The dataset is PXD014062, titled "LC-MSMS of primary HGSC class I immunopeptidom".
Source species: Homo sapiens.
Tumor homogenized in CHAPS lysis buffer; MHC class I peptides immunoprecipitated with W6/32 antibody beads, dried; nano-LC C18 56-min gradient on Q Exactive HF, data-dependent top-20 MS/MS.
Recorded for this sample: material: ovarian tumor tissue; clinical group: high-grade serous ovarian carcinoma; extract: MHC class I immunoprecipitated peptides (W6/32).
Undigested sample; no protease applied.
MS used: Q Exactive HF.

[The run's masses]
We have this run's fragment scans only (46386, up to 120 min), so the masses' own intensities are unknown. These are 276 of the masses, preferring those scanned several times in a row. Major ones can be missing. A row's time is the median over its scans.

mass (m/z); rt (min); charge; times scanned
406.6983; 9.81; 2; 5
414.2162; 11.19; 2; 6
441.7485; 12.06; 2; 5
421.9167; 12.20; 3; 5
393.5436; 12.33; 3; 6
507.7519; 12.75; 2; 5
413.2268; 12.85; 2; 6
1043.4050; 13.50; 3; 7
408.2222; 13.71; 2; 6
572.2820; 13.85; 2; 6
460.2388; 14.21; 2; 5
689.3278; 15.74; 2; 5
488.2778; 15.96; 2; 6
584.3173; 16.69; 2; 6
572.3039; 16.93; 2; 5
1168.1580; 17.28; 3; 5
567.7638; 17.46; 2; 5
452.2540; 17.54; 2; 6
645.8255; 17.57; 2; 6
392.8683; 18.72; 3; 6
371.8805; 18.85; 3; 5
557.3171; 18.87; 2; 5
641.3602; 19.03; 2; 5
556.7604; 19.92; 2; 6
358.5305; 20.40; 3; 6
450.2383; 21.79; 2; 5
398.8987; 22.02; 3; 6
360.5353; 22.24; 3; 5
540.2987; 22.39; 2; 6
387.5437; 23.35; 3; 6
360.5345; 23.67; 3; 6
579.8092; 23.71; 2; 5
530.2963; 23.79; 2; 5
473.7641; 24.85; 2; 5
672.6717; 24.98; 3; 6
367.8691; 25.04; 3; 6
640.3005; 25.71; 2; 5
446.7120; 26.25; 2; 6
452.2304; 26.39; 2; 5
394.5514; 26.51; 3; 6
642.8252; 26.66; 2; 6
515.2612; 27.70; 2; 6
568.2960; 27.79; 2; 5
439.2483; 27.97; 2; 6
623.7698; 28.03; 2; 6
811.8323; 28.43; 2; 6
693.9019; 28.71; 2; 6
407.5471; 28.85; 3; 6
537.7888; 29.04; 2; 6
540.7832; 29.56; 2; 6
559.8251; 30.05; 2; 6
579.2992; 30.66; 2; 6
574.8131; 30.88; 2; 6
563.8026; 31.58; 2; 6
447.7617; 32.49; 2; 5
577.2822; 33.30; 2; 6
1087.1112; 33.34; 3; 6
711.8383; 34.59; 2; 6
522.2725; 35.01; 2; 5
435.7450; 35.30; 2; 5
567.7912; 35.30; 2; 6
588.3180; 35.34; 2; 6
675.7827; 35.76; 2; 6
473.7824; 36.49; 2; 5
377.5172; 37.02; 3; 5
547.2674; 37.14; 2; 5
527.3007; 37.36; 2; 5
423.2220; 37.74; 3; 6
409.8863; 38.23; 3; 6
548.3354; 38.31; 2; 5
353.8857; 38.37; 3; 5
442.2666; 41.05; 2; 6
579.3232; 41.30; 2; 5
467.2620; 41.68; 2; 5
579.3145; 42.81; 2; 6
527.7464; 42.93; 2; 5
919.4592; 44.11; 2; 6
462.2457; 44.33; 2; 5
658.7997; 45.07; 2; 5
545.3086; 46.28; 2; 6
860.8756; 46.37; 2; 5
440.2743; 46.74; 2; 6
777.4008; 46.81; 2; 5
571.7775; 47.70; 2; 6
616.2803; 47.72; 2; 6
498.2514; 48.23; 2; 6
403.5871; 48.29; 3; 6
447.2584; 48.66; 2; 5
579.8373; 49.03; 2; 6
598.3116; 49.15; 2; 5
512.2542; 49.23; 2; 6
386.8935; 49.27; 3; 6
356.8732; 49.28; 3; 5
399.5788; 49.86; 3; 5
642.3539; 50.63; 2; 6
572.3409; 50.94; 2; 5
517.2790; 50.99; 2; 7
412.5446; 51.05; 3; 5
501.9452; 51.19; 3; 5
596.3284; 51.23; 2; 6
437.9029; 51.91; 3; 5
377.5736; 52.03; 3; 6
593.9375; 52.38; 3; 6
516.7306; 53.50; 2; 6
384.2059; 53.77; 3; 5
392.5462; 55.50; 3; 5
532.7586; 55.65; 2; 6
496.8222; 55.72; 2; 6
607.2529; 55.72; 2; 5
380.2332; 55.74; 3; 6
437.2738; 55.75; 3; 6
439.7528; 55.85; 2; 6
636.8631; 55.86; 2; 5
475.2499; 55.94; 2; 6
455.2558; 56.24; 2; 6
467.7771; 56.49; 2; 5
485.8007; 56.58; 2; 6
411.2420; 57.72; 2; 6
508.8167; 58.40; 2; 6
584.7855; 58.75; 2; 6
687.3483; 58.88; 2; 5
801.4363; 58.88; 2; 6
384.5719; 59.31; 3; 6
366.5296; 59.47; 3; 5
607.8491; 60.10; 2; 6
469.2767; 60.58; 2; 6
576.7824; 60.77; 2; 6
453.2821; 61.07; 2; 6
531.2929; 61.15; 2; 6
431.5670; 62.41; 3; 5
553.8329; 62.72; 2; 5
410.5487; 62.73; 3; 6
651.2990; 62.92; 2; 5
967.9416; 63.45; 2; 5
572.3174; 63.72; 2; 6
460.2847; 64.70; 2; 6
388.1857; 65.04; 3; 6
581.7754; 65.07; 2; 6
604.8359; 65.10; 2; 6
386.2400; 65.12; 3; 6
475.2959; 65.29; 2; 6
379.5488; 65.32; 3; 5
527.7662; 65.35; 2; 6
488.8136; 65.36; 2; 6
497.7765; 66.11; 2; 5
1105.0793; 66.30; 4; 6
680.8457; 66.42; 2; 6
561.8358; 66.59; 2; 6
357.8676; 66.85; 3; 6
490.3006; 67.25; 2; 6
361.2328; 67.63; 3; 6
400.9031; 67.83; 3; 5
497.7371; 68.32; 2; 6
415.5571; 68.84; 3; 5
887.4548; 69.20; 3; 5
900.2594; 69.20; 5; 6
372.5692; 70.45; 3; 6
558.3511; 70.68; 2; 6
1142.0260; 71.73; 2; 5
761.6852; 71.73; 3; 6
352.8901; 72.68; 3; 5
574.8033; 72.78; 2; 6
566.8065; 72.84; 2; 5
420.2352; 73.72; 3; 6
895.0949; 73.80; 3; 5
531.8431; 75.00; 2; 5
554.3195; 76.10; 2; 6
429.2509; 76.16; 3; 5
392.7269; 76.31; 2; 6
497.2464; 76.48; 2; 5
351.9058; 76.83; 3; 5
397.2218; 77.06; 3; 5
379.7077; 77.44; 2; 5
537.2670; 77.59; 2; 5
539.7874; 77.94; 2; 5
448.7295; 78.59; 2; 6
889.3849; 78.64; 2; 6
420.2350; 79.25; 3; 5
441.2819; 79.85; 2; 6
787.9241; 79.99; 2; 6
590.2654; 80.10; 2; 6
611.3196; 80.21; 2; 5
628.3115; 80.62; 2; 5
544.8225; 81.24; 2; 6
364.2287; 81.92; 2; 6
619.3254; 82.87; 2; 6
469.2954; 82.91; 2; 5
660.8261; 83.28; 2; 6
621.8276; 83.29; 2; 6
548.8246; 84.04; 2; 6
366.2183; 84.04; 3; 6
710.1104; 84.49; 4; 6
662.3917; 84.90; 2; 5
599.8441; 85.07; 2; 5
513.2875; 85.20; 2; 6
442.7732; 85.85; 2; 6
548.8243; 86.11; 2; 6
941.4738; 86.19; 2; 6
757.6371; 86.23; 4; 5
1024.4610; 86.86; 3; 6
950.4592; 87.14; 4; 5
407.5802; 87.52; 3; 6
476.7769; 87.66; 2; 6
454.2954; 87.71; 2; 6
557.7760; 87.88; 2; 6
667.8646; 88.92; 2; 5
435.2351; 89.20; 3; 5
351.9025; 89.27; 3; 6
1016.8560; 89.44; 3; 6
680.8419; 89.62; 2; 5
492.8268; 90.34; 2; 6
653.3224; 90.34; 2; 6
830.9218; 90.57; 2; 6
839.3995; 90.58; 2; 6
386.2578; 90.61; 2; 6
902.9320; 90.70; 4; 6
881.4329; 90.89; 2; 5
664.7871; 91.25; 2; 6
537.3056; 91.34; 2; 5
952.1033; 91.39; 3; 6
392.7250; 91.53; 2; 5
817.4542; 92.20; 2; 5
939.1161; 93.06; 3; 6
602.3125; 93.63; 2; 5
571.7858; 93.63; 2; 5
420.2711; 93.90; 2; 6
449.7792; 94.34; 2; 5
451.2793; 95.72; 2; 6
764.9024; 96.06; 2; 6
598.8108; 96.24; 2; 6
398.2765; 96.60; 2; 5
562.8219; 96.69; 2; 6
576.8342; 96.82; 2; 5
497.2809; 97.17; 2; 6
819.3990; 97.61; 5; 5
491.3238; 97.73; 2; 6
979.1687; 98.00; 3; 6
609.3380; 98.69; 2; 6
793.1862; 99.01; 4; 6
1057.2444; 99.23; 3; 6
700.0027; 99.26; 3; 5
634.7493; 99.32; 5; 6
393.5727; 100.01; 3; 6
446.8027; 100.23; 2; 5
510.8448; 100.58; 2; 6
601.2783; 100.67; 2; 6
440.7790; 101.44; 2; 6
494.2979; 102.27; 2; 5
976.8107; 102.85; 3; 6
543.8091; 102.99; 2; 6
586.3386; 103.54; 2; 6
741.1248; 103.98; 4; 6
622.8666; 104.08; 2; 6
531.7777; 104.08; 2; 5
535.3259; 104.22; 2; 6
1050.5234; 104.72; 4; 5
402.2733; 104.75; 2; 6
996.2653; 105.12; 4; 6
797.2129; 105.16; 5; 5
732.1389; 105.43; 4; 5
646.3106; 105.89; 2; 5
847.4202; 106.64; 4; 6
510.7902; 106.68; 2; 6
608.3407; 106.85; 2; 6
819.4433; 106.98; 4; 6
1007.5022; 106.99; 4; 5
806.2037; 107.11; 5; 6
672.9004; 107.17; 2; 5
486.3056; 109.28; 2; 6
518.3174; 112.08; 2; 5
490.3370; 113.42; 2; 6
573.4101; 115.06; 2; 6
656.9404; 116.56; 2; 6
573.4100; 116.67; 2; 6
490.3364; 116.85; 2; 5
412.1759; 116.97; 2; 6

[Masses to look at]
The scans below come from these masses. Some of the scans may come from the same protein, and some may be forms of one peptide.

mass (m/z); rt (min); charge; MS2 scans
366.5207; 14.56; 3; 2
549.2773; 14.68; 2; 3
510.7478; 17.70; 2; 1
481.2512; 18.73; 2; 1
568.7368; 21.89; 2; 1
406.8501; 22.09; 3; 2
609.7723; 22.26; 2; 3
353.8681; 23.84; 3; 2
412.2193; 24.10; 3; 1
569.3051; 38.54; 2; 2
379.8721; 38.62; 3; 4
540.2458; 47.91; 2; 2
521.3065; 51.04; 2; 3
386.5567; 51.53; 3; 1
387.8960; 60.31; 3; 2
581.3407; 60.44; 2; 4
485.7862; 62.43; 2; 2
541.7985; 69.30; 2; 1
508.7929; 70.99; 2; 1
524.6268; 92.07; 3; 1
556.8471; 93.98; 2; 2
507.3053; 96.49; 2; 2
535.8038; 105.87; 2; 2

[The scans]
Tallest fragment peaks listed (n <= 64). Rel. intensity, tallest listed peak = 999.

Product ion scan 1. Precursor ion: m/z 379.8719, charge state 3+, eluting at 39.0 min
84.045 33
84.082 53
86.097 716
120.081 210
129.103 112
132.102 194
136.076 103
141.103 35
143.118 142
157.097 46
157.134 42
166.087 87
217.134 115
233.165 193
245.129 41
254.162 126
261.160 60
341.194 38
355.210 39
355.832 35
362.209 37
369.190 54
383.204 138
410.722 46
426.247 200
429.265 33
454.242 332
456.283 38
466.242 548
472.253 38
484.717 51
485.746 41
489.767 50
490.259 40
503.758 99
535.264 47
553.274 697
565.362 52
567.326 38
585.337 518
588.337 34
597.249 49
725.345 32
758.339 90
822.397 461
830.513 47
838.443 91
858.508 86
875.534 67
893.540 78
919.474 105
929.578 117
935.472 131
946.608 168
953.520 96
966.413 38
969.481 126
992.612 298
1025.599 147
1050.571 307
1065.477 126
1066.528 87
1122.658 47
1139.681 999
Proposed sequence: SPRPDPREAL
Est. probability: 99%
Other possibilities: none found
From: Epiplakin (EPPK1, P58107)
Fragment ions:
84.045 33 E-H2O immonium
84.082 53 ?
86.097 716 L/I immonium
120.081 210 ?
129.103 112 ?
132.102 194 y1
136.076 103 ?
141.103 35 ?
143.118 142 ?
157.097 46 a2
157.134 42 ?
166.087 87 ?
217.134 115 ?
233.165 193 ?
245.129 41 ?
254.162 126 ?
261.160 60 ?
341.194 38 b3
355.210 39 ?
355.832 35 ?
362.209 37 ?
369.190 54 RPD internal
383.204 138 PRE internal
410.722 46 ?
426.247 200 ?
429.265 33 ?
454.242 332 PREA internal
456.283 38 ?
466.242 548 PRPD internal
472.253 38 ?
484.717 51 ?
485.746 41 ?
489.767 50 ?
490.259 40 ?
503.758 99 b9 2+
535.264 47 b5-H2O
553.274 697 b5
565.362 52 ?
567.326 38 y5-H2O
585.337 518 y5
588.337 34 ?
597.249 49 ?
725.345 32 ?
758.339 90 ?
822.397 461 ?
830.513 47 ?
838.443 91 ?
858.508 86 ?
875.534 67 ?
893.540 78 ?
919.474 105 ?
929.578 117 ?
935.472 131 b8
946.608 168 ?
953.520 96 y8
966.413 38 ?
969.481 126 ?
992.612 298 ?
1025.599 147 ?
1050.571 307 y9
1065.477 126 ?
1066.528 87 ?
1122.658 47 ?
1139.681 999 ?

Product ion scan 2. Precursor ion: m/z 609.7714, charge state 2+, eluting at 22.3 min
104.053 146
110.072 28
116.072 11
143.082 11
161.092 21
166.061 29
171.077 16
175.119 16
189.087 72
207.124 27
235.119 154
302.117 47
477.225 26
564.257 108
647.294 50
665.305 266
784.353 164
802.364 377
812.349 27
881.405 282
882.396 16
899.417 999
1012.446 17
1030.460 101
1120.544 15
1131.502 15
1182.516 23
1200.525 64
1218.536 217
Proposed sequence: STMPHTSGMNR
Est. probability: 99%
Other possibilities: none found
From: Forkhead box protein O1 (FOXO1, Q12778)
Fragment ions:
104.053 146 M immonium
110.072 28 H immonium
116.072 11 ?
143.082 11 ?
161.092 21 a2
166.061 29 ?
171.077 16 b2-H2O
175.119 16 y1
189.087 72 b2
207.124 27 PH-CO internal
235.119 154 PH internal
302.117 47 b3-H2O
477.225 26 y4
564.257 108 y5
647.294 50 y6-H2O
665.305 266 y6
784.353 164 y7-H2O
802.364 377 y7
812.349 27 ?
881.405 282 y8-H2O
882.396 16 y8-NH3
899.417 999 y8
1012.446 17 y9-H2O
1030.460 101 y9
1120.544 15 ?
1131.502 15 y10
1182.516 23 ?
1200.525 64 ?
1218.536 217 p

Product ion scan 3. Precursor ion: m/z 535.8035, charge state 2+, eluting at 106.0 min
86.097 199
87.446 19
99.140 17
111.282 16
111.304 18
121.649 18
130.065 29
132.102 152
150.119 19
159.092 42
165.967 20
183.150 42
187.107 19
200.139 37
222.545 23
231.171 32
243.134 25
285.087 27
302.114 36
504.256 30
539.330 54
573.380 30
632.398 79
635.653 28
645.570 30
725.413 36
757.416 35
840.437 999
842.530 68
Proposed sequence: RPVSVWDVL
Est. probability: 85%
Other possibilities: none found
From: Epiplakin (EPPK1, P58107)
Fragment ions:
86.097 199 L/I immonium
87.446 19 ?
99.140 17 ?
111.282 16 ?
111.304 18 ?
121.649 18 ?
130.065 29 ?
132.102 152 y1
150.119 19 ?
159.092 42 W immonium
165.967 20 ?
183.150 42 ?
187.107 19 VS internal
200.139 37 ?
222.545 23 ?
231.171 32 y2
243.134 25 ?
285.087 27 ?
302.114 36 WD internal
504.256 30 ?
539.330 54 b5
573.380 30 ?
632.398 79 ?
635.653 28 ?
645.570 30 ?
725.413 36 b6
757.416 35 ?
840.437 999 b7
842.530 68 ?

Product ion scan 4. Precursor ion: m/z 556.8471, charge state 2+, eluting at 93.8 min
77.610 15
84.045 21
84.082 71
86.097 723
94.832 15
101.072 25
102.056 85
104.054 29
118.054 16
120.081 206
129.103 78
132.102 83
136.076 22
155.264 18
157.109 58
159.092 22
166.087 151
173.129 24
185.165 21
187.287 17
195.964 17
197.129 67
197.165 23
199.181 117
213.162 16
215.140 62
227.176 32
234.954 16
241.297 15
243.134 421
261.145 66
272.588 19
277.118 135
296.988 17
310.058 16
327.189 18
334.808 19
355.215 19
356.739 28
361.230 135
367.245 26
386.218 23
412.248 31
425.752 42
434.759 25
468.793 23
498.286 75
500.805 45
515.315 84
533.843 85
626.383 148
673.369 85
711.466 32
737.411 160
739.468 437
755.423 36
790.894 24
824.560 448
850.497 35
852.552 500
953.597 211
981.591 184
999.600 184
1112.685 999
Proposed sequence: RPLMKLLEI
Est. probability: 99%
Other possibilities: none found
From: Polyisoprenoid diphosphate/phosphate phosphohydrolase PLPP6 (PLPP6, Q8IY26)
Fragment ions:
77.610 15 ?
84.045 21 E-H2O immonium
84.082 71 K-NH3 immonium
86.097 723 L/I immonium
94.832 15 ?
101.072 25 ?
102.056 85 E immonium
104.054 29 M immonium
118.054 16 ?
120.081 206 ?
129.103 78 ?
132.102 83 y1
136.076 22 ?
155.264 18 ?
157.109 58 ?
159.092 22 ?
166.087 151 ?
173.129 24 ?
185.165 21 ?
187.287 17 ?
195.964 17 ?
197.129 67 ?
197.165 23 ?
199.181 117 LL-CO internal
213.162 16 ?
215.140 62 ?
227.176 32 LL internal
234.954 16 ?
241.297 15 ?
243.134 421 y2-H2O
261.145 66 y2
272.588 19 ?
277.118 135 ?
296.988 17 ?
310.058 16 ?
327.189 18 ?
334.808 19 ?
355.215 19 ?
356.739 28 ?
361.230 135 b6-H2O 2+
367.245 26 b3
386.218 23 ?
412.248 31 ?
425.752 42 ?
434.759 25 ?
468.793 23 ?
498.286 75 b4
500.805 45 ?
515.315 84 ?
533.843 85 ?
626.383 148 b5
673.369 85 ?
711.466 32 a6
737.411 160 ?
739.468 437 b6
755.423 36 ?
790.894 24 ?
824.560 448 a7
850.497 35 ?
852.552 500 b7
953.597 211 a8
981.591 184 b8
999.600 184 ?
1112.685 999 p

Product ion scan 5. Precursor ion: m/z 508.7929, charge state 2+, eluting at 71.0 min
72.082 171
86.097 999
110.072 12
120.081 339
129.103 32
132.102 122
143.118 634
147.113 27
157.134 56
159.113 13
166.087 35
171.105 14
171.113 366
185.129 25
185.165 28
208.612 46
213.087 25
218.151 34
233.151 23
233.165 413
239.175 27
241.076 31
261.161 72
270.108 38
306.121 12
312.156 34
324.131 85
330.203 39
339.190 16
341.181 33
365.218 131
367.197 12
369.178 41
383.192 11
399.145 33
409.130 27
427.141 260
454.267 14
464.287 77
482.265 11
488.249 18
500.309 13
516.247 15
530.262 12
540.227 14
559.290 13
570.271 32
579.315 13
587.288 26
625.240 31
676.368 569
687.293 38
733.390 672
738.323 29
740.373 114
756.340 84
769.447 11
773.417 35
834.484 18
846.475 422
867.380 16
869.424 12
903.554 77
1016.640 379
Proposed sequence: AVIGPDVFAK
Est. probability: 99%
Other possibilities: none found
From: Epiplakin (EPPK1, P58107)
Fragment ions:
72.082 171 V immonium
86.097 999 L/I immonium
110.072 12 ?
120.081 339 F immonium
129.103 32 y1-H2O
132.102 122 ?
143.118 634 a2
147.113 27 y1
157.134 56 ?
159.113 13 ?
166.087 35 ?
171.105 14 ?
171.113 366 b2
185.129 25 ?
185.165 28 ?
208.612 46 ?
213.087 25 PD internal
218.151 34 y2
233.151 23 ?
233.165 413 ?
239.175 27 ?
241.076 31 ?
261.161 72 ?
270.108 38 GPD internal
306.121 12 ?
312.156 34 PDV internal
324.131 85 ?
330.203 39 ?
339.190 16 ?
341.181 33 ?
365.218 131 y3
367.197 12 y7 2+
369.178 41 GPDV internal
383.192 11 IGPD internal
399.145 33 ?
409.130 27 ?
427.141 260 ?
454.267 14 ?
464.287 77 y4
482.265 11 ?
488.249 18 ?
500.309 13 ?
516.247 15 ?
530.262 12 PDVFA internal
540.227 14 ?
559.290 13 ?
570.271 32 ?
579.315 13 y5
587.288 26 ?
625.240 31 ?
676.368 569 y6
687.293 38 ?
733.390 672 y7
738.323 29 ?
740.373 114 ?
756.340 84 ?
769.447 11 ?
773.417 35 ?
834.484 18 ?
846.475 422 y8
867.380 16 ?
869.424 12 ?
903.554 77 ?
1016.640 379 ?
Likely co-fragmented peptide: FIADHCPTL (2+), giving y1 132.102, y2 233.151, b2 261.161, y3 330.203, y5 570.271, b6 687.293, y7 756.340, y8 869.424

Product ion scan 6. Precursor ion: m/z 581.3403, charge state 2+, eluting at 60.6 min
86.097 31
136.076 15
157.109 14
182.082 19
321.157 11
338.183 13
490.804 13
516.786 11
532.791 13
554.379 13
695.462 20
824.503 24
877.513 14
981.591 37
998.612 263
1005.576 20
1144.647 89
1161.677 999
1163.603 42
Proposed sequence: RQALLIERY
Est. probability: 70%
Other possibilities: RQILEALRY (prob. 20%)
The fragments do not clearly separate these candidates.
From: Acidic fibroblast growth factor intracellular-binding protein (FIBP, O43427), if the peptide is right
Fragment ions under the best match:
86.097 31 L/I immonium
136.076 15 Y immonium
157.109 14 ?
182.082 19 y1
321.157 11 y2-NH3
338.183 13 y2
490.804 13 b8 2+
516.786 11 ?
532.791 13 ?
554.379 13 ?
695.462 20 b6
824.503 24 b7
877.513 14 y7
981.591 37 ?
998.612 263 ?
1005.576 20 y8
1144.647 89 ?
1161.677 999 p
1163.603 42 ?

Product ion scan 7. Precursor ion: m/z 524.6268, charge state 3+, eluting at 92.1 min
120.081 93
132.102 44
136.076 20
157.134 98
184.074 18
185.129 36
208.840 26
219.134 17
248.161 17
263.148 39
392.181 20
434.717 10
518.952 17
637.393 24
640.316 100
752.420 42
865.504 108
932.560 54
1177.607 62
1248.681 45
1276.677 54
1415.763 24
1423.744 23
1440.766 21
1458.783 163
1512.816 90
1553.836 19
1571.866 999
Proposed sequence: RPRDDLDRLGVFL
Est. probability: 90%
Other possibilities: none found
From: Tripartite motif-containing protein 14 (TRIM14, Q14142)
Fragment ions:
120.081 93 F immonium
132.102 44 y1
136.076 20 ?
157.134 98 ?
184.074 18 ?
185.129 36 ?
208.840 26 ?
219.134 17 ?
248.161 17 ?
263.148 39 b4 2+
392.181 20 ?
434.717 10 b7 2+
518.952 17 p-NH3 3+
637.393 24 ?
640.316 100 b5
752.420 42 ?
865.504 108 ?
932.560 54 y8
1177.607 62 b10-NH3
1248.681 45 ?
1276.677 54 b11-NH3
1415.763 24 y12
1423.744 23 b12-NH3
1440.766 21 b12
1458.783 163 ?
1512.816 90 ?
1553.836 19 ?
1571.866 999 p

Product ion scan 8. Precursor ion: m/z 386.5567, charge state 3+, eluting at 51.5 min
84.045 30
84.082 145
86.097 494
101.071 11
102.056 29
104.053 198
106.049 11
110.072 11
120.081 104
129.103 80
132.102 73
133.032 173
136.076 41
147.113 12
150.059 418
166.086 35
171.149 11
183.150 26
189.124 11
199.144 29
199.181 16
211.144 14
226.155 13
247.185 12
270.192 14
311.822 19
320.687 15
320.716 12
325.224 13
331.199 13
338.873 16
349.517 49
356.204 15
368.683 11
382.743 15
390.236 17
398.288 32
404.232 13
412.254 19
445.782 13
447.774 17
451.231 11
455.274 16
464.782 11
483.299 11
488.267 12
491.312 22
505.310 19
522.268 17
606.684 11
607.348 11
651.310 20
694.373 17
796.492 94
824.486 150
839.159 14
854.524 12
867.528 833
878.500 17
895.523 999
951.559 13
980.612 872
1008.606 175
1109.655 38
Proposed sequence: AQRQRALAIM
Est. probability: 98%
Other possibilities: none found
From: Poly(U)-binding-splicing factor PUF60 (PUF60, Q9UHX1)
Fragment ions:
84.045 30 Q-NH3 immonium
84.082 145 ?
86.097 494 L/I immonium
101.071 11 Q immonium
102.056 29 ?
104.053 198 M immonium
106.049 11 ?
110.072 11 ?
120.081 104 ?
129.103 80 ?
132.102 73 ?
133.032 173 ?
136.076 41 ?
147.113 12 ?
150.059 418 y1
166.086 35 ?
171.149 11 ?
183.150 26 ?
189.124 11 ?
199.144 29 ?
199.181 16 ?
211.144 14 ?
226.155 13 ?
247.185 12 ?
270.192 14 ?
311.822 19 ?
320.687 15 b5 2+
320.716 12 ?
325.224 13 ?
331.199 13 ?
338.873 16 ?
349.517 49 ?
356.204 15 b3
368.683 11 ?
382.743 15 ?
390.236 17 ?
398.288 32 ?
404.232 13 b7-NH3 2+
412.254 19 ?
445.782 13 ?
447.774 17 ?
451.231 11 ?
455.274 16 ?
464.782 11 ?
483.299 11 ?
488.267 12 ?
491.312 22 ?
505.310 19 ?
522.268 17 ?
606.684 11 ?
607.348 11 ?
651.310 20 ?
694.373 17 b6-NH3
796.492 94 a7
824.486 150 b7
839.159 14 ?
854.524 12 ?
867.528 833 a8
878.500 17 b8-NH3
895.523 999 b8
951.559 13 ?
980.612 872 a9
1008.606 175 b9
1109.655 38 ?

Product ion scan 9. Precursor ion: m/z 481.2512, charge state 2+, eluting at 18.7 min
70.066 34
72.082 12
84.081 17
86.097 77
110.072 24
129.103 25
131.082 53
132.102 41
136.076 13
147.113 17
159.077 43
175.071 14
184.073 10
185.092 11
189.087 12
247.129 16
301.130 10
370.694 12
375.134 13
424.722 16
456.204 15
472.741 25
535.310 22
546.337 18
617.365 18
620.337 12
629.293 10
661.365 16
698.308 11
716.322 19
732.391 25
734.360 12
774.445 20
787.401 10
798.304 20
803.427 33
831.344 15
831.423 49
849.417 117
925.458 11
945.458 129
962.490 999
Proposed sequence: SAADGTNVVK
Est. probability: 90%
Other possibilities: none found
From: Rab-like protein 2A (RABL2A, Q9UBK7) (or a close relative)
Fragment ions:
70.066 34 ?
72.082 12 V immonium
84.081 17 K-NH3 immonium
86.097 77 ?
110.072 24 ?
129.103 25 y1-H2O
131.082 53 a2
132.102 41 ?
136.076 13 ?
147.113 17 y1
159.077 43 b2
175.071 14 ?
184.073 10 ?
185.092 11 ?
189.087 12 ?
247.129 16 ?
301.130 10 ?
370.694 12 ?
375.134 13 ?
424.722 16 ?
456.204 15 ?
472.741 25 p-NH3 2+
535.310 22 ?
546.337 18 ?
617.365 18 y6
620.337 12 ?
629.293 10 ?
661.365 16 ?
698.308 11 b8-H2O
716.322 19 b8
732.391 25 y7
734.360 12 ?
774.445 20 ?
787.401 10 ?
798.304 20 ?
803.427 33 y8
831.344 15 ?
831.423 49 ?
849.417 117 ?
925.458 11 ?
945.458 129 ?
962.490 999 ?

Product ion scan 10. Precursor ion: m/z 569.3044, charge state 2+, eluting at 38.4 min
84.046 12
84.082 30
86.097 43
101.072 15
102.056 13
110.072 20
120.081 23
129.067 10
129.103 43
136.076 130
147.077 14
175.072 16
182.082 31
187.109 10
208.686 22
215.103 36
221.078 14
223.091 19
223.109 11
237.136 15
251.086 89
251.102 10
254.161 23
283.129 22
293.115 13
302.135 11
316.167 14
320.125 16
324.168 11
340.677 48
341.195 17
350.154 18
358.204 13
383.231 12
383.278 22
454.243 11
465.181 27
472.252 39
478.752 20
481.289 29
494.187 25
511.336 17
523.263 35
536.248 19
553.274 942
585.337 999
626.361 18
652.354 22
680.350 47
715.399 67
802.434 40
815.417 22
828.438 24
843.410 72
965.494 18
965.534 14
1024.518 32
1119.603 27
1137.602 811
Same neutral mass as scan 1, at another charge. The peaks in common include scan 1's b3, b5 and y5.
Proposed sequence: SPRPDPREAL
Est. probability: 60%
Other possibilities: none found
From: Epiplakin (EPPK1, P58107), if the peptide is right
Fragment ions:
84.046 12 E-H2O immonium
84.082 30 ?
86.097 43 L/I immonium
101.072 15 ?
102.056 13 E immonium
110.072 20 ?
120.081 23 ?
129.067 10 ?
129.103 43 ?
136.076 130 ?
147.077 14 ?
175.072 16 ?
182.082 31 ?
187.109 10 ?
208.686 22 ?
215.103 36 ?
221.078 14 ?
223.091 19 ?
223.109 11 ?
237.136 15 ?
251.086 89 ?
251.102 10 ?
254.161 23 PR internal
283.129 22 ?
293.115 13 ?
302.135 11 ?
316.167 14 ?
320.125 16 ?
324.168 11 b3-NH3
340.677 48 ?
341.195 17 b3
350.154 18 ?
358.204 13 ?
383.231 12 ?
383.278 22 ?
454.243 11 PREA internal
465.181 27 ?
472.252 39 ?
478.752 20 ?
481.289 29 ?
494.187 25 ?
511.336 17 ?
523.263 35 ?
536.248 19 b5-NH3
553.274 942 b5
585.337 999 y5
626.361 18 ?
652.354 22 ?
680.350 47 ?
715.399 67 ?
802.434 40 ?
815.417 22 ?
828.438 24 ?
843.410 72 ?
965.494 18 ?
965.534 14 ?
1024.518 32 ?
1119.603 27 ?
1137.602 811 p

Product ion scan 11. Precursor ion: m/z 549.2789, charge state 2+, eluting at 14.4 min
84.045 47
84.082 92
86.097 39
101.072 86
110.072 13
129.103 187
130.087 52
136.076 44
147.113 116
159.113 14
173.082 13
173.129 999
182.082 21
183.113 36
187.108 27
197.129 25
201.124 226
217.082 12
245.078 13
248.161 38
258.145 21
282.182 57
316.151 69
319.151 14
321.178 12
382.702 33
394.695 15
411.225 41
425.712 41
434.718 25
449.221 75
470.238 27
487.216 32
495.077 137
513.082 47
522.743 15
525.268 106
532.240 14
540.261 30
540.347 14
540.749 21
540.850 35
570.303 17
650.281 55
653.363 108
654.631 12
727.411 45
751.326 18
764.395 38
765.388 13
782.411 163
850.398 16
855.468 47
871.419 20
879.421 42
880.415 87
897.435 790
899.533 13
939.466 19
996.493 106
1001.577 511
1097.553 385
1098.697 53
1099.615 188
Proposed sequence: TVDEKNYTK
Est. probability: 99%
Other possibilities: none found
From: Acireductone dioxygenase (ADI1, Q9BV57)
Fragment ions:
84.045 47 E-H2O immonium
84.082 92 K-NH3 immonium
86.097 39 ?
101.072 86 ?
110.072 13 ?
129.103 187 y1-H2O
130.087 52 y1-NH3
136.076 44 Y immonium
147.113 116 y1
159.113 14 ?
173.082 13 ?
173.129 999 a2
182.082 21 ?
183.113 36 b2-H2O
187.108 27 ?
197.129 25 ?
201.124 226 b2
217.082 12 DE-CO internal
245.078 13 DE internal
248.161 38 y2
258.145 21 EK internal
282.182 57 ?
316.151 69 b3
319.151 14 ?
321.178 12 ?
382.702 33 y6-H2O 2+
394.695 15 ?
411.225 41 y3
425.712 41 ?
434.718 25 ?
449.221 75 y7 2+
470.238 27 ?
487.216 32 DEKN internal
495.077 137 ?
513.082 47 ?
522.743 15 ?
525.268 106 y4
532.240 14 ?
540.261 30 ?
540.347 14 ?
540.749 21 ?
540.850 35 ?
570.303 17 ?
650.281 55 ?
653.363 108 y5
654.631 12 ?
727.411 45 ?
751.326 18 ?
764.395 38 y6-H2O
765.388 13 y6-NH3
782.411 163 y6
850.398 16 b7
855.468 47 ?
871.419 20 ?
879.421 42 y7-H2O
880.415 87 y7-NH3
897.435 790 y7
899.533 13 ?
939.466 19 ?
996.493 106 ?
1001.577 511 ?
1097.553 385 p
1098.697 53 ?
1099.615 188 ?

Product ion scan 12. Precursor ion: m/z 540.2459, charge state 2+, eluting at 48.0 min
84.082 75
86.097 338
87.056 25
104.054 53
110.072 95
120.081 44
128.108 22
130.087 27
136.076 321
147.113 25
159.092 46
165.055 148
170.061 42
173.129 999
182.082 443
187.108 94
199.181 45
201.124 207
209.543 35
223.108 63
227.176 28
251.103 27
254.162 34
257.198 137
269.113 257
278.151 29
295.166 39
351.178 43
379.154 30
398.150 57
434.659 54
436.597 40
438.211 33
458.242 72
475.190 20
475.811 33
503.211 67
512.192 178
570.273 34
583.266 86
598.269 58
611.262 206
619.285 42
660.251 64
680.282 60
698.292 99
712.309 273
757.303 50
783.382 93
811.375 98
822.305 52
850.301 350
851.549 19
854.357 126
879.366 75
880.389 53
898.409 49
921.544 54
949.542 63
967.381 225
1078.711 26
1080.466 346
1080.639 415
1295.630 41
Proposed sequence: SIMEHNVSY
Est. probability: 99%
Other possibilities: none found
From: Protein kinase C alpha type (PRKCA, P17252)
Fragment ions:
84.082 75 ?
86.097 338 L/I immonium
87.056 25 N immonium
104.054 53 M immonium
110.072 95 H immonium
120.081 44 ?
128.108 22 ?
130.087 27 ?
136.076 321 Y immonium
147.113 25 ?
159.092 46 ?
165.055 148 ?
170.061 42 ?
173.129 999 a2
182.082 443 y1
187.108 94 VS internal
199.181 45 ?
201.124 207 b2
209.543 35 ?
223.108 63 ?
227.176 28 ?
251.103 27 y2-H2O
254.162 34 ?
257.198 137 ?
269.113 257 y2
278.151 29 ?
295.166 39 ?
351.178 43 HNV internal
379.154 30 ?
398.150 57 MEH internal
434.659 54 ?
436.597 40 ?
438.211 33 HNVS internal
458.242 72 ?
475.190 20 ?
475.811 33 ?
503.211 67 ?
512.192 178 MEHN internal
570.273 34 a5
583.266 86 ?
598.269 58 b5
611.262 206 ?
619.285 42 y5
660.251 64 ?
680.282 60 ?
698.292 99 ?
712.309 273 b6
757.303 50 ?
783.382 93 a7
811.375 98 b7
822.305 52 ?
850.301 350 ?
851.549 19 ?
854.357 126 ?
879.366 75 y7
880.389 53 ?
898.409 49 b8
921.544 54 ?
949.542 63 ?
967.381 225 ?
1078.711 26 ?
1080.466 346 ?
1080.639 415 ?
1295.630 41 ?

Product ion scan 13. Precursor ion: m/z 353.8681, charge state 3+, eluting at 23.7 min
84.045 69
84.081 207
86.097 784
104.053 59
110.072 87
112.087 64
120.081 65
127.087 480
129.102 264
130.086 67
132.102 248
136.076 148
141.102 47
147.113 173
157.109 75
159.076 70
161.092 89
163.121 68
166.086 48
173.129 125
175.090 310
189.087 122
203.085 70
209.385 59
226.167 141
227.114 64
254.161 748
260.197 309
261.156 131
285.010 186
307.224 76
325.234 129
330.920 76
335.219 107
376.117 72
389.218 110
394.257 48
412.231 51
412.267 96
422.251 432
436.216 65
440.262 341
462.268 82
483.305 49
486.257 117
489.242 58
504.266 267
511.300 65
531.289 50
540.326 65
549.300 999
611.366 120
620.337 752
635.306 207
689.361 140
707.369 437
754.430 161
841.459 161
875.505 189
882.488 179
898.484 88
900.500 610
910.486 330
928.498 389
Proposed sequence: RPVSASRSSL
Est. probability: 99%
Other possibilities: none found
From: Emerin (EMD, P50402)
Fragment ions:
84.045 69 ?
84.081 207 ?
86.097 784 L/I immonium
104.053 59 ?
110.072 87 ?
112.087 64 R-NH3 immonium
120.081 65 ?
127.087 480 ?
129.102 264 ?
130.086 67 ?
132.102 248 y1
136.076 148 ?
141.102 47 ?
147.113 173 ?
157.109 75 ?
159.076 70 SA internal
161.092 89 ?
163.121 68 ?
166.086 48 ?
173.129 125 ?
175.090 310 ?
189.087 122 ?
203.085 70 ?
209.385 59 ?
226.167 141 a2
227.114 64 ?
254.161 748 b2
260.197 309 ?
261.156 131 ?
285.010 186 ?
307.224 76 ?
325.234 129 a3
330.920 76 ?
335.219 107 b3-H2O
376.117 72 ?
389.218 110 ?
394.257 48 ?
412.231 51 b8-H2O 2+
412.267 96 a4
422.251 432 b4-H2O
436.216 65 ?
440.262 341 b4
462.268 82 y4
483.305 49 a5
486.257 117 ?
489.242 58 ?
504.266 267 ?
511.300 65 b5
531.289 50 y5-H2O
540.326 65 ?
549.300 999 y5
611.366 120 ?
620.337 752 y6
635.306 207 ?
689.361 140 y7-H2O
707.369 437 y7
754.430 161 b7
841.459 161 b8
875.505 189 ?
882.488 179 ?
898.484 88 ?
900.500 610 a9
910.486 330 b9-H2O
928.498 389 b9

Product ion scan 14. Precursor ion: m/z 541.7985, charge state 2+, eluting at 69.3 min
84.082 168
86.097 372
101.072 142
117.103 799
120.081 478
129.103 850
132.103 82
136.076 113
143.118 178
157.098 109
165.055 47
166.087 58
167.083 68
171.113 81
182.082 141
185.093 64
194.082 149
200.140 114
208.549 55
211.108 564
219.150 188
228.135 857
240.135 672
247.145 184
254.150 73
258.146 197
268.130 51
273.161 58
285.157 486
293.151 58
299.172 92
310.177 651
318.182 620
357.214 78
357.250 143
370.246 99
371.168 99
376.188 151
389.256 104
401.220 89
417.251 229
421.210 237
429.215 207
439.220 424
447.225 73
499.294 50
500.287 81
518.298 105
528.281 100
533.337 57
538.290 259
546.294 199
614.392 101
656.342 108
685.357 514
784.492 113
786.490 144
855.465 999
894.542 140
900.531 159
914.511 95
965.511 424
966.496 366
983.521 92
Proposed sequence: VQGIFVEKY
Est. probability: 99%
Other possibilities: none found
From: Ras-related protein Rap-1A (RAP1A, P62834) (or a close relative)
Fragment ions:
84.082 168 K-NH3 immonium
86.097 372 L/I immonium
101.072 142 Q immonium
117.103 799 ?
120.081 478 F immonium
129.103 850 ?
132.103 82 ?
136.076 113 Y immonium
143.118 178 GI-CO internal
157.098 109 ?
165.055 47 ?
166.087 58 ?
167.083 68 ?
171.113 81 GI internal
182.082 141 y1
185.093 64 ?
194.082 149 ?
200.140 114 a2
208.549 55 ?
211.108 564 b2-NH3
219.150 188 FV-CO internal
228.135 857 b2
240.135 672 EK-H2O internal
247.145 184 FV internal
254.150 73 ?
258.146 197 EK internal
268.130 51 b3-NH3
273.161 58 ?
285.157 486 b3
293.151 58 y2-NH3
299.172 92 QGI internal
310.177 651 y2
318.182 620 GIF internal
357.214 78 VEK internal
357.250 143 ?
370.246 99 ?
371.168 99 ?
376.188 151 FVE internal
389.256 104 ?
401.220 89 ?
417.251 229 GIFV internal
421.210 237 y3-H2O
429.215 207 ?
439.220 424 y3
447.225 73 ?
499.294 50 ?
500.287 81 ?
518.298 105 ?
528.281 100 b5-NH3
533.337 57 ?
538.290 259 y4
546.294 199 ?
614.392 101 ?
656.342 108 ?
685.357 514 y5
784.492 113 ?
786.490 144 ?
855.465 999 y7
894.542 140 ?
900.531 159 ?
914.511 95 ?
965.511 424 y8-H2O
966.496 366 y8-NH3
983.521 92 y8

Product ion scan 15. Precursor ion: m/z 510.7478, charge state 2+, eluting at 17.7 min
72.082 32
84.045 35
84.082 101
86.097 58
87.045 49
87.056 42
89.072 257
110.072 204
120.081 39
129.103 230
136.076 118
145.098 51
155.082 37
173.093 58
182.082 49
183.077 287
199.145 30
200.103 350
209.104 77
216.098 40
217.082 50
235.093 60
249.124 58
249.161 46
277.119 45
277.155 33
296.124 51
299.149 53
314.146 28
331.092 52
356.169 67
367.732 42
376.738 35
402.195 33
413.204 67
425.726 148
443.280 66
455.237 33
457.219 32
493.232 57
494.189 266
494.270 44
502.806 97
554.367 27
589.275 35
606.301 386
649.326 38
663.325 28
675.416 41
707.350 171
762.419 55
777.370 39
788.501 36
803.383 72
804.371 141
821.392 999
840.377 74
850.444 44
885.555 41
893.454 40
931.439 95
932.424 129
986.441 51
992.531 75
Proposed sequence: AQNTPRGNY
Est. probability: 99%
Other possibilities: none found
From: Protein virilizer homolog (VIRMA, Q69YN4)
Fragment ions:
72.082 32 ?
84.045 35 Q-NH3 immonium
84.082 101 ?
86.097 58 ?
87.045 49 ?
87.056 42 N immonium
89.072 257 ?
110.072 204 ?
120.081 39 ?
129.103 230 ?
136.076 118 Y immonium
145.098 51 ?
155.082 37 ?
173.093 58 ?
182.082 49 y1
183.077 287 b2-NH3
199.145 30 ?
200.103 350 b2
209.104 77 ?
216.098 40 NT internal
217.082 50 ?
235.093 60 ?
249.124 58 ?
249.161 46 ?
277.119 45 ?
277.155 33 ?
296.124 51 y2
299.149 53 ?
314.146 28 b3
331.092 52 ?
356.169 67 ?
367.732 42 ?
376.738 35 ?
402.195 33 y7-H2O 2+
413.204 67 ?
425.726 148 ?
443.280 66 ?
455.237 33 ?
457.219 32 ?
493.232 57 ?
494.189 266 ?
494.270 44 ?
502.806 97 ?
554.367 27 ?
589.275 35 y5-NH3
606.301 386 y5
649.326 38 ?
663.325 28 ?
675.416 41 ?
707.350 171 y6
762.419 55 ?
777.370 39 ?
788.501 36 ?
803.383 72 y7-H2O
804.371 141 y7-NH3
821.392 999 y7
840.377 74 ?
850.444 44 ?
885.555 41 ?
893.454 40 ?
931.439 95 y8-H2O
932.424 129 y8-NH3
986.441 51 ?
992.531 75 ?

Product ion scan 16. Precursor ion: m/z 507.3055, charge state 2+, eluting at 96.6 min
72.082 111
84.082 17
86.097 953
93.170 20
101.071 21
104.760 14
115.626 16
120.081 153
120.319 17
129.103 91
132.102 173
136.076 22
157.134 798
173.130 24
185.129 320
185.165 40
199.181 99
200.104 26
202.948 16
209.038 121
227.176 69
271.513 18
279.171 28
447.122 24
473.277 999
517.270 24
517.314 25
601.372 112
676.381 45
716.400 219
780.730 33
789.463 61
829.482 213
Proposed sequence: ALLDKPPFL
Est. probability: 99%
Other possibilities: none found
From: Protein kinase C alpha type (PRKCA, P17252)
Fragment ions:
72.082 111 ?
84.082 17 K-NH3 immonium
86.097 953 L/I immonium
93.170 20 ?
101.071 21 ?
104.760 14 ?
115.626 16 ?
120.081 153 F immonium
120.319 17 ?
129.103 91 ?
132.102 173 y1
136.076 22 ?
157.134 798 a2
173.130 24 ?
185.129 320 b2
185.165 40 ?
199.181 99 LL-CO internal
200.104 26 ?
202.948 16 ?
209.038 121 ?
227.176 69 LL internal
271.513 18 ?
279.171 28 y2
447.122 24 ?
473.277 999 y4
517.270 24 ?
517.314 25 ?
601.372 112 y5
676.381 45 ?
716.400 219 y6
780.730 33 ?
789.463 61 ?
829.482 213 y7

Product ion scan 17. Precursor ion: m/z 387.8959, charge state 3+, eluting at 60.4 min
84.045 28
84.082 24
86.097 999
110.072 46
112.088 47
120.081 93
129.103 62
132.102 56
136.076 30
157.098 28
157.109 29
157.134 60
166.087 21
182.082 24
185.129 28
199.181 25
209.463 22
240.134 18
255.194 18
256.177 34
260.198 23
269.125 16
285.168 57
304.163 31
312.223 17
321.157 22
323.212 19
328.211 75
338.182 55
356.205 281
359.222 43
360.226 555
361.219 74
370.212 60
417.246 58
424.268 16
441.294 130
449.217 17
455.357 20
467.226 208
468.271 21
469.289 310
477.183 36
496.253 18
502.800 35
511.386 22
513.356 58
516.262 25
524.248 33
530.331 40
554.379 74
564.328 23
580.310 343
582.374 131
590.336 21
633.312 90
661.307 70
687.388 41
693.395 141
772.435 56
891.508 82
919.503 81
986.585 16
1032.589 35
Proposed sequence: RQALLIERY
Est. probability: 99%
Other possibilities: none found
From: Acidic fibroblast growth factor intracellular-binding protein (FIBP, O43427)
Fragment ions:
84.045 28 E-H2O immonium
84.082 24 ?
86.097 999 L/I immonium
110.072 46 ?
112.088 47 R-NH3 immonium
120.081 93 ?
129.103 62 ?
132.102 56 ?
136.076 30 Y immonium
157.098 28 ?
157.109 29 ?
157.134 60 AL-CO internal
166.087 21 ?
182.082 24 y1
185.129 28 AL internal
199.181 25 ?
209.463 22 ?
240.134 18 ?
255.194 18 ?
256.177 34 ?
260.198 23 ?
269.125 16 ?
285.168 57 b2
304.163 31 ?
312.223 17 ?
321.157 22 y2-NH3
323.212 19 ?
328.211 75 a3
338.182 55 y2
356.205 281 b3
359.222 43 ?
360.226 555 ?
361.219 74 ?
370.212 60 ?
417.246 58 ?
424.268 16 ?
441.294 130 a4
449.217 17 y3-H2O
455.357 20 ?
467.226 208 y3
468.271 21 ?
469.289 310 b4
477.183 36 ?
496.253 18 ?
502.800 35 ?
511.386 22 ?
513.356 58 ?
516.262 25 ?
524.248 33 ?
530.331 40 ?
554.379 74 a5
564.328 23 ?
580.310 343 y4
582.374 131 b5
590.336 21 ?
633.312 90 ?
661.307 70 ?
687.388 41 ?
693.395 141 y5
772.435 56 ?
891.508 82 ?
919.503 81 ?
986.585 16 ?
1032.589 35 ?

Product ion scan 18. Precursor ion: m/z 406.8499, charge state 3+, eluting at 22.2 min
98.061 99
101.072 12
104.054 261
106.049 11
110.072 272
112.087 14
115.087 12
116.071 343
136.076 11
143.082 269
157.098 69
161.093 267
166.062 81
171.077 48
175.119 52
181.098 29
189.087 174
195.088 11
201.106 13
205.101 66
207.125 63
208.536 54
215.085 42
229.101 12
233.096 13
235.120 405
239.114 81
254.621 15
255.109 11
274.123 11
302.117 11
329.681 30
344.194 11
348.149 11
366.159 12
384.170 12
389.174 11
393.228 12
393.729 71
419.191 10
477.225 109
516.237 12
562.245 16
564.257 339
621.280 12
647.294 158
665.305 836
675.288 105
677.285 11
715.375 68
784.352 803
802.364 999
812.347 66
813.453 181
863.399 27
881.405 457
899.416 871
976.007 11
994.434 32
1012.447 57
The same neutral mass as scan 2, in a different charge state and at about the same time. The peaks in common include scan 2's b2, y1, y4, y5, y6, y7 and y8.
Proposed sequence: STMPHTSGMNR
Est. probability: 99%
Other possibilities: none found
From: Forkhead box protein O1 (FOXO1, Q12778)
Fragment ions:
98.061 99 ?
101.072 12 ?
104.054 261 M immonium
106.049 11 ?
110.072 272 H immonium
112.087 14 R-NH3 immonium
115.087 12 ?
116.071 343 ?
136.076 11 ?
143.082 269 ?
157.098 69 ?
161.093 267 a2
166.062 81 ?
171.077 48 b2-H2O
175.119 52 y1
181.098 29 ?
189.087 174 b2
195.088 11 ?
201.106 13 MP-CO internal
205.101 66 TM-CO internal
207.125 63 PH-CO internal
208.536 54 ?
215.085 42 TM-H2O internal
229.101 12 MP internal
233.096 13 TM internal
235.120 405 PH internal
239.114 81 y4 2+
254.621 15 ?
255.109 11 ?
274.123 11 ?
302.117 11 b3-H2O
329.681 30 ?
344.194 11 ?
348.149 11 ?
366.159 12 MPH internal
384.170 12 ?
389.174 11 ?
393.228 12 ?
393.729 71 ?
419.191 10 ?
477.225 109 y4
516.237 12 ?
562.245 16 ?
564.257 339 y5
621.280 12 ?
647.294 158 y6-H2O
665.305 836 y6
675.288 105 ?
677.285 11 ?
715.375 68 ?
784.352 803 y7-H2O
802.364 999 y7
812.347 66 ?
813.453 181 ?
863.399 27 ?
881.405 457 y8-H2O
899.416 871 y8
976.007 11 ?
994.434 32 ?
1012.447 57 y9-H2O

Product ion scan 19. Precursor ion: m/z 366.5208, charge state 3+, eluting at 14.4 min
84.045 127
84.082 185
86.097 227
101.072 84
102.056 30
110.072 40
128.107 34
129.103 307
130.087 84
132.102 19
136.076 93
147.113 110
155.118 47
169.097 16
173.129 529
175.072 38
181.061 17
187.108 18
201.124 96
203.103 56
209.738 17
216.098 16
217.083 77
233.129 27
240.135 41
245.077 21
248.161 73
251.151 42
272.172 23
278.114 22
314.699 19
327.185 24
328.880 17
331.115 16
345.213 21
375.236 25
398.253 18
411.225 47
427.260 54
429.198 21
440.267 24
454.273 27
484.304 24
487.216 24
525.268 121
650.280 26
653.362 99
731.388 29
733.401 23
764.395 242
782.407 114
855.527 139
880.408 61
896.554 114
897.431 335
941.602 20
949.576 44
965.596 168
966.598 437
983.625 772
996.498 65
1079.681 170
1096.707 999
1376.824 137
The same neutral mass as scan 11, in a different charge state and at about the same time. The peaks in common include that scan's b2, y1, y2, y3, y4, y5, y6 and y7.
Proposed sequence: TVDEKNYTK
Est. probability: 99%
Other possibilities: none found
From: Acireductone dioxygenase (ADI1, Q9BV57)
Fragment ions:
84.045 127 E-H2O immonium
84.082 185 K-NH3 immonium
86.097 227 ?
101.072 84 ?
102.056 30 E immonium
110.072 40 ?
128.107 34 ?
129.103 307 y1-H2O
130.087 84 y1-NH3
132.102 19 ?
136.076 93 Y immonium
147.113 110 y1
155.118 47 ?
169.097 16 ?
173.129 529 a2
175.072 38 ?
181.061 17 ?
187.108 18 ?
201.124 96 b2
203.103 56 ?
209.738 17 ?
216.098 16 ?
217.083 77 ?
233.129 27 ?
240.135 41 ?
245.077 21 ?
248.161 73 y2
251.151 42 ?
272.172 23 ?
278.114 22 ?
314.699 19 ?
327.185 24 y5 2+
328.880 17 ?
331.115 16 ?
345.213 21 ?
375.236 25 ?
398.253 18 ?
411.225 47 y3
427.260 54 ?
429.198 21 ?
440.267 24 ?
454.273 27 ?
484.304 24 ?
487.216 24 DEKN internal
525.268 121 y4
650.280 26 ?
653.362 99 y5
731.388 29 ?
733.401 23 ?
764.395 242 y6-H2O
782.407 114 y6
855.527 139 ?
880.408 61 y7-NH3
896.554 114 ?
897.431 335 y7
941.602 20 ?
949.576 44 ?
965.596 168 ?
966.598 437 ?
983.625 772 ?
996.498 65 y8
1079.681 170 ?
1096.707 999 ?
1376.824 137 ?

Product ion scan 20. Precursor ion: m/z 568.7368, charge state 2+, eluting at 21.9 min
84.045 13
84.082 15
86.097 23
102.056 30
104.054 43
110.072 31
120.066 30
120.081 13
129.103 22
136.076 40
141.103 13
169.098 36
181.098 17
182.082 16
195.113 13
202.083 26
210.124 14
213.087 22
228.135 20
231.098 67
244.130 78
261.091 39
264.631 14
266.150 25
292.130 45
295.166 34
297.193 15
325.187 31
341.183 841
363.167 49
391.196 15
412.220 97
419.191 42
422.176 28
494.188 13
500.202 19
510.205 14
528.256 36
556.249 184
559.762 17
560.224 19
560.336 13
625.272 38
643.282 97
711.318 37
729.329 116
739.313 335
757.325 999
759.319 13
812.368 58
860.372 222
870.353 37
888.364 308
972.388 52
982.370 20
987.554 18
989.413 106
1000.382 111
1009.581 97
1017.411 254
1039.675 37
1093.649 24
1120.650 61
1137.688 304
Proposed sequence: RMMHSNMET
Est. probability: 99%
Other possibilities: none found
From: Protein diaphanous homolog 1 (DIAPH1, O60610)
Fragment ions:
84.045 13 E-H2O immonium
84.082 15 ?
86.097 23 ?
102.056 30 y1-H2O
104.054 43 M immonium
110.072 31 H immonium
120.066 30 y1
120.081 13 ?
129.103 22 ?
136.076 40 ?
141.103 13 ?
169.098 36 ?
181.098 17 ?
182.082 16 ?
195.113 13 ?
202.083 26 SN internal
210.124 14 ?
213.087 22 ?
228.135 20 ?
231.098 67 y2-H2O
244.130 78 ?
261.091 39 ME internal
264.631 14 ?
266.150 25 ?
292.130 45 ?
295.166 34 ?
297.193 15 ?
325.187 31 ?
341.183 841 ?
363.167 49 ?
391.196 15 a3
412.220 97 ?
419.191 42 b3
422.176 28 ?
494.188 13 y4
500.202 19 b8-H2O 2+
510.205 14 ?
528.256 36 a4
556.249 184 b4
559.762 17 ?
560.224 19 p-NH3 2+
560.336 13 ?
625.272 38 b5-H2O
643.282 97 b5
711.318 37 ?
729.329 116 a6
739.313 335 b6-H2O
757.325 999 b6
759.319 13 ?
812.368 58 ?
860.372 222 a7
870.353 37 b7-H2O
888.364 308 b7
972.388 52 ?
982.370 20 ?
987.554 18 ?
989.413 106 a8
1000.382 111 b8-NH3
1009.581 97 ?
1017.411 254 b8
1039.675 37 ?
1093.649 24 ?
1120.650 61 ?
1137.688 304 ?

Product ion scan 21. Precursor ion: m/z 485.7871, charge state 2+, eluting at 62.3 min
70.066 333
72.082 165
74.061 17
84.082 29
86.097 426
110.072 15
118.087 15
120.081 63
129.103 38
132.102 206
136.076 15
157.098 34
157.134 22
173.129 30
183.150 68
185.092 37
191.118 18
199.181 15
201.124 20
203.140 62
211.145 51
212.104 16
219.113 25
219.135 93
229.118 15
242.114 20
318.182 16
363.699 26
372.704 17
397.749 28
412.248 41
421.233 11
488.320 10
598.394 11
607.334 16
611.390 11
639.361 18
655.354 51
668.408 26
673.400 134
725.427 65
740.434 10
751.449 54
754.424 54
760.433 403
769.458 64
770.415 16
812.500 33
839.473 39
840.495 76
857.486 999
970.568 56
Proposed sequence: LPSGQRLSL
Est. probability: 99%
Other possibilities: none found
From: Epiplakin (EPPK1, P58107)
Fragment ions:
70.066 333 P immonium
72.082 165 ?
74.061 17 ?
84.082 29 ?
86.097 426 L/I immonium
110.072 15 ?
118.087 15 ?
120.081 63 ?
129.103 38 ?
132.102 206 y1
136.076 15 ?
157.098 34 PS-CO internal
157.134 22 ?
173.129 30 ?
183.150 68 a2
185.092 37 PS internal
191.118 18 ?
199.181 15 ?
201.124 20 y2-H2O
203.140 62 ?
211.145 51 b2
212.104 16 ?
219.113 25 ?
219.135 93 y2
229.118 15 ?
242.114 20 PSG internal
318.182 16 ?
363.699 26 ?
372.704 17 ?
397.749 28 ?
412.248 41 ?
421.233 11 ?
488.320 10 y4
598.394 11 ?
607.334 16 ?
611.390 11 ?
639.361 18 b6
655.354 51 ?
668.408 26 ?
673.400 134 y6
725.427 65 ?
740.434 10 ?
751.449 54 ?
754.424 54 ?
760.433 403 y7
769.458 64 ?
770.415 16 ?
812.500 33 ?
839.473 39 b8
840.495 76 ?
857.486 999 y8
970.568 56 p

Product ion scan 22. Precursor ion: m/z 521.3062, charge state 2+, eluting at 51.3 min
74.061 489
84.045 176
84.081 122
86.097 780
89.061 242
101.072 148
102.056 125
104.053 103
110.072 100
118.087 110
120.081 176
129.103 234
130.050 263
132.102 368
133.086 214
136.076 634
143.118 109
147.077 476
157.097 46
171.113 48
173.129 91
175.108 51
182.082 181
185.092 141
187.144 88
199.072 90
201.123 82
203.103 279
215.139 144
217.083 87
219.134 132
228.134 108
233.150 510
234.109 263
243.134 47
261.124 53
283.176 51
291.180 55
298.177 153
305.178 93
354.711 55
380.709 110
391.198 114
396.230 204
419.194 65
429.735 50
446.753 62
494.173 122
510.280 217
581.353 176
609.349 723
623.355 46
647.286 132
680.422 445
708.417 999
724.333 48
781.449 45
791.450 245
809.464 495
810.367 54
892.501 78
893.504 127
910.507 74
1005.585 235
Proposed sequence: RPAQGVVTTL
Est. probability: 75%
Other possibilities: TTLHRVTTI (prob. 15%)
The fragments do not clearly separate these candidates.
Fragment ions under the best match:
74.061 489 T immonium
84.045 176 Q-NH3 immonium
84.081 122 ?
86.097 780 L/I immonium
89.061 242 ?
101.072 148 Q immonium
102.056 125 ?
104.053 103 ?
110.072 100 ?
118.087 110 ?
120.081 176 ?
129.103 234 GV-CO internal
130.050 263 ?
132.102 368 y1
133.086 214 ?
136.076 634 ?
143.118 109 ?
147.077 476 ?
157.097 46 GV internal
171.113 48 ?
173.129 91 VT-CO internal
175.108 51 TT-CO internal
182.082 181 ?
185.092 141 TT-H2O internal
187.144 88 ?
199.072 90 ?
201.123 82 VT internal
203.103 279 TT internal
215.139 144 y2-H2O
217.083 87 ?
219.134 132 ?
228.134 108 ?
233.150 510 y2
234.109 263 ?
243.134 47 ?
261.124 53 ?
283.176 51 ?
291.180 55 ?
298.177 153 ?
305.178 93 b6 2+
354.711 55 b7 2+
380.709 110 ?
391.198 114 ?
396.230 204 b8-H2O 2+
419.194 65 ?
429.735 50 ?
446.753 62 b9-H2O 2+
494.173 122 ?
510.280 217 b5
581.353 176 a6
609.349 723 b6
623.355 46 ?
647.286 132 ?
680.422 445 a7
708.417 999 b7
724.333 48 ?
781.449 45 ?
791.450 245 b8-H2O
809.464 495 b8
810.367 54 ?
892.501 78 b9-H2O
893.504 127 ?
910.507 74 b9
1005.585 235 ?

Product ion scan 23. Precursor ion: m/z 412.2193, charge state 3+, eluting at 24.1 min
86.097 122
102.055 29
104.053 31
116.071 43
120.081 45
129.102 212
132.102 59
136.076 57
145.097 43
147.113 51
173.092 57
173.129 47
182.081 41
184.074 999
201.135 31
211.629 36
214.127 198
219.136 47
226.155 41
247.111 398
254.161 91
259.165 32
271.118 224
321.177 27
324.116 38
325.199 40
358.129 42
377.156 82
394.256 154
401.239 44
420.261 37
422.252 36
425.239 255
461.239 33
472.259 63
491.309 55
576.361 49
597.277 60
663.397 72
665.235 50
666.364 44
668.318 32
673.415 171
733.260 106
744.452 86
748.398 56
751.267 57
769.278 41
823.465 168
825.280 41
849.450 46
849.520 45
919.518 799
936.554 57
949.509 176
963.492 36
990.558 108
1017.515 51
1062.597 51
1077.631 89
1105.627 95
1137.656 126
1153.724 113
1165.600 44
Proposed sequence: VTANTMENVKK
Est. probability: 90%
Other possibilities: none found
From: Splicing factor 1 (SF1, Q15637)
Fragment ions:
86.097 122 ?
102.055 29 E immonium
104.053 31 M immonium
116.071 43 ?
120.081 45 ?
129.102 212 y1-H2O
132.102 59 ?
136.076 57 ?
145.097 43 ?
147.113 51 y1
173.092 57 ?
173.129 47 a2
182.081 41 ?
184.074 999 ?
201.135 31 ?
211.629 36 ?
214.127 198 ?
219.136 47 ?
226.155 41 ?
247.111 398 ?
254.161 91 ?
259.165 32 ?
271.118 224 ?
321.177 27 ?
324.116 38 ?
325.199 40 ?
358.129 42 ?
377.156 82 ?
394.256 154 ?
401.239 44 ?
420.261 37 ?
422.252 36 ?
425.239 255 ?
461.239 33 ?
472.259 63 ?
491.309 55 ?
576.361 49 ?
597.277 60 ?
663.397 72 ?
665.235 50 ?
666.364 44 ?
668.318 32 ?
673.415 171 ?
733.260 106 ?
744.452 86 ?
748.398 56 y6
751.267 57 ?
769.278 41 ?
823.465 168 ?
825.280 41 ?
849.450 46 y7
849.520 45 ?
919.518 799 ?
936.554 57 ?
949.509 176 ?
963.492 36 y8
990.558 108 ?
1017.515 51 y9-NH3
1062.597 51 ?
1077.631 89 ?
1105.627 95 ?
1137.656 126 ?
1153.724 113 ?
1165.600 44 ?

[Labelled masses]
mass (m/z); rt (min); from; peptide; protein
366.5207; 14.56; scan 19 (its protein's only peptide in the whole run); TVDEKNYTK; ADI1 (rests on one peptide)
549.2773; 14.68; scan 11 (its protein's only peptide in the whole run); TVDEKNYTK; ADI1 (rests on one peptide)
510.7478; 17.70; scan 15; AQNTPRGNY; VIRMA
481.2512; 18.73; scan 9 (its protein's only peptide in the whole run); SAADGTNVVK; RABL2A (or a close relative) (rests on one peptide)
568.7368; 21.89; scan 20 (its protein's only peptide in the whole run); RMMHSNMET; DIAPH1 (rests on one peptide)
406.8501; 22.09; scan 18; STMPHTSGMNR; FOXO1
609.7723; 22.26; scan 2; STMPHTSGMNR; FOXO1
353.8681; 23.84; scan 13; RPVSASRSSL; EMD
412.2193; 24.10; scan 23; VTANTMENVKK; SF1
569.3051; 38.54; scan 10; SPRPDPREAL (uncertain); EPPK1, if the peptide is right
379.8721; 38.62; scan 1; SPRPDPREAL; EPPK1
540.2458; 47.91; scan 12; SIMEHNVSY; PRKCA
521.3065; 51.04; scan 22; RPAQGVVTTL (uncertain); -
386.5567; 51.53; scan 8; AQRQRALAIM; PUF60
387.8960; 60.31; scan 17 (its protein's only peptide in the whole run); RQALLIERY; FIBP (rests on one peptide)
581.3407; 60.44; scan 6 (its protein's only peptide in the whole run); RQALLIERY (uncertain); FIBP, if the peptide is right (rests on one peptide)
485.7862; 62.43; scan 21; LPSGQRLSL; EPPK1
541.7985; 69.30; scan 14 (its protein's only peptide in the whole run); VQGIFVEKY; RAP1A (or a close relative) (rests on one peptide)
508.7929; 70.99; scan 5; AVIGPDVFAK; EPPK1
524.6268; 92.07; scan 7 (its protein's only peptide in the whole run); RPRDDLDRLGVFL; TRIM14 (rests on one peptide)
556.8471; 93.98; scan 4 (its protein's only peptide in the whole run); RPLMKLLEI; PLPP6 (rests on one peptide)
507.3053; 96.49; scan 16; ALLDKPPFL; PRKCA
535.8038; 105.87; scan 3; RPVSVWDVL; EPPK1

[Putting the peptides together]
- Scans 1, 3, 5 and 21: 4 peptides of Epiplakin (EPPK1, P58107). These scans cover residues 671-680, 938-946, 2508-2517 and 2655-2663 of its 5088 residues. Scan 10 may belong here too.
- Scans 12 and 16: 2 peptides of Protein kinase C alpha type (PRKCA, P17252). These scans cover residues 392-400 and 549-557 of its 672 residues.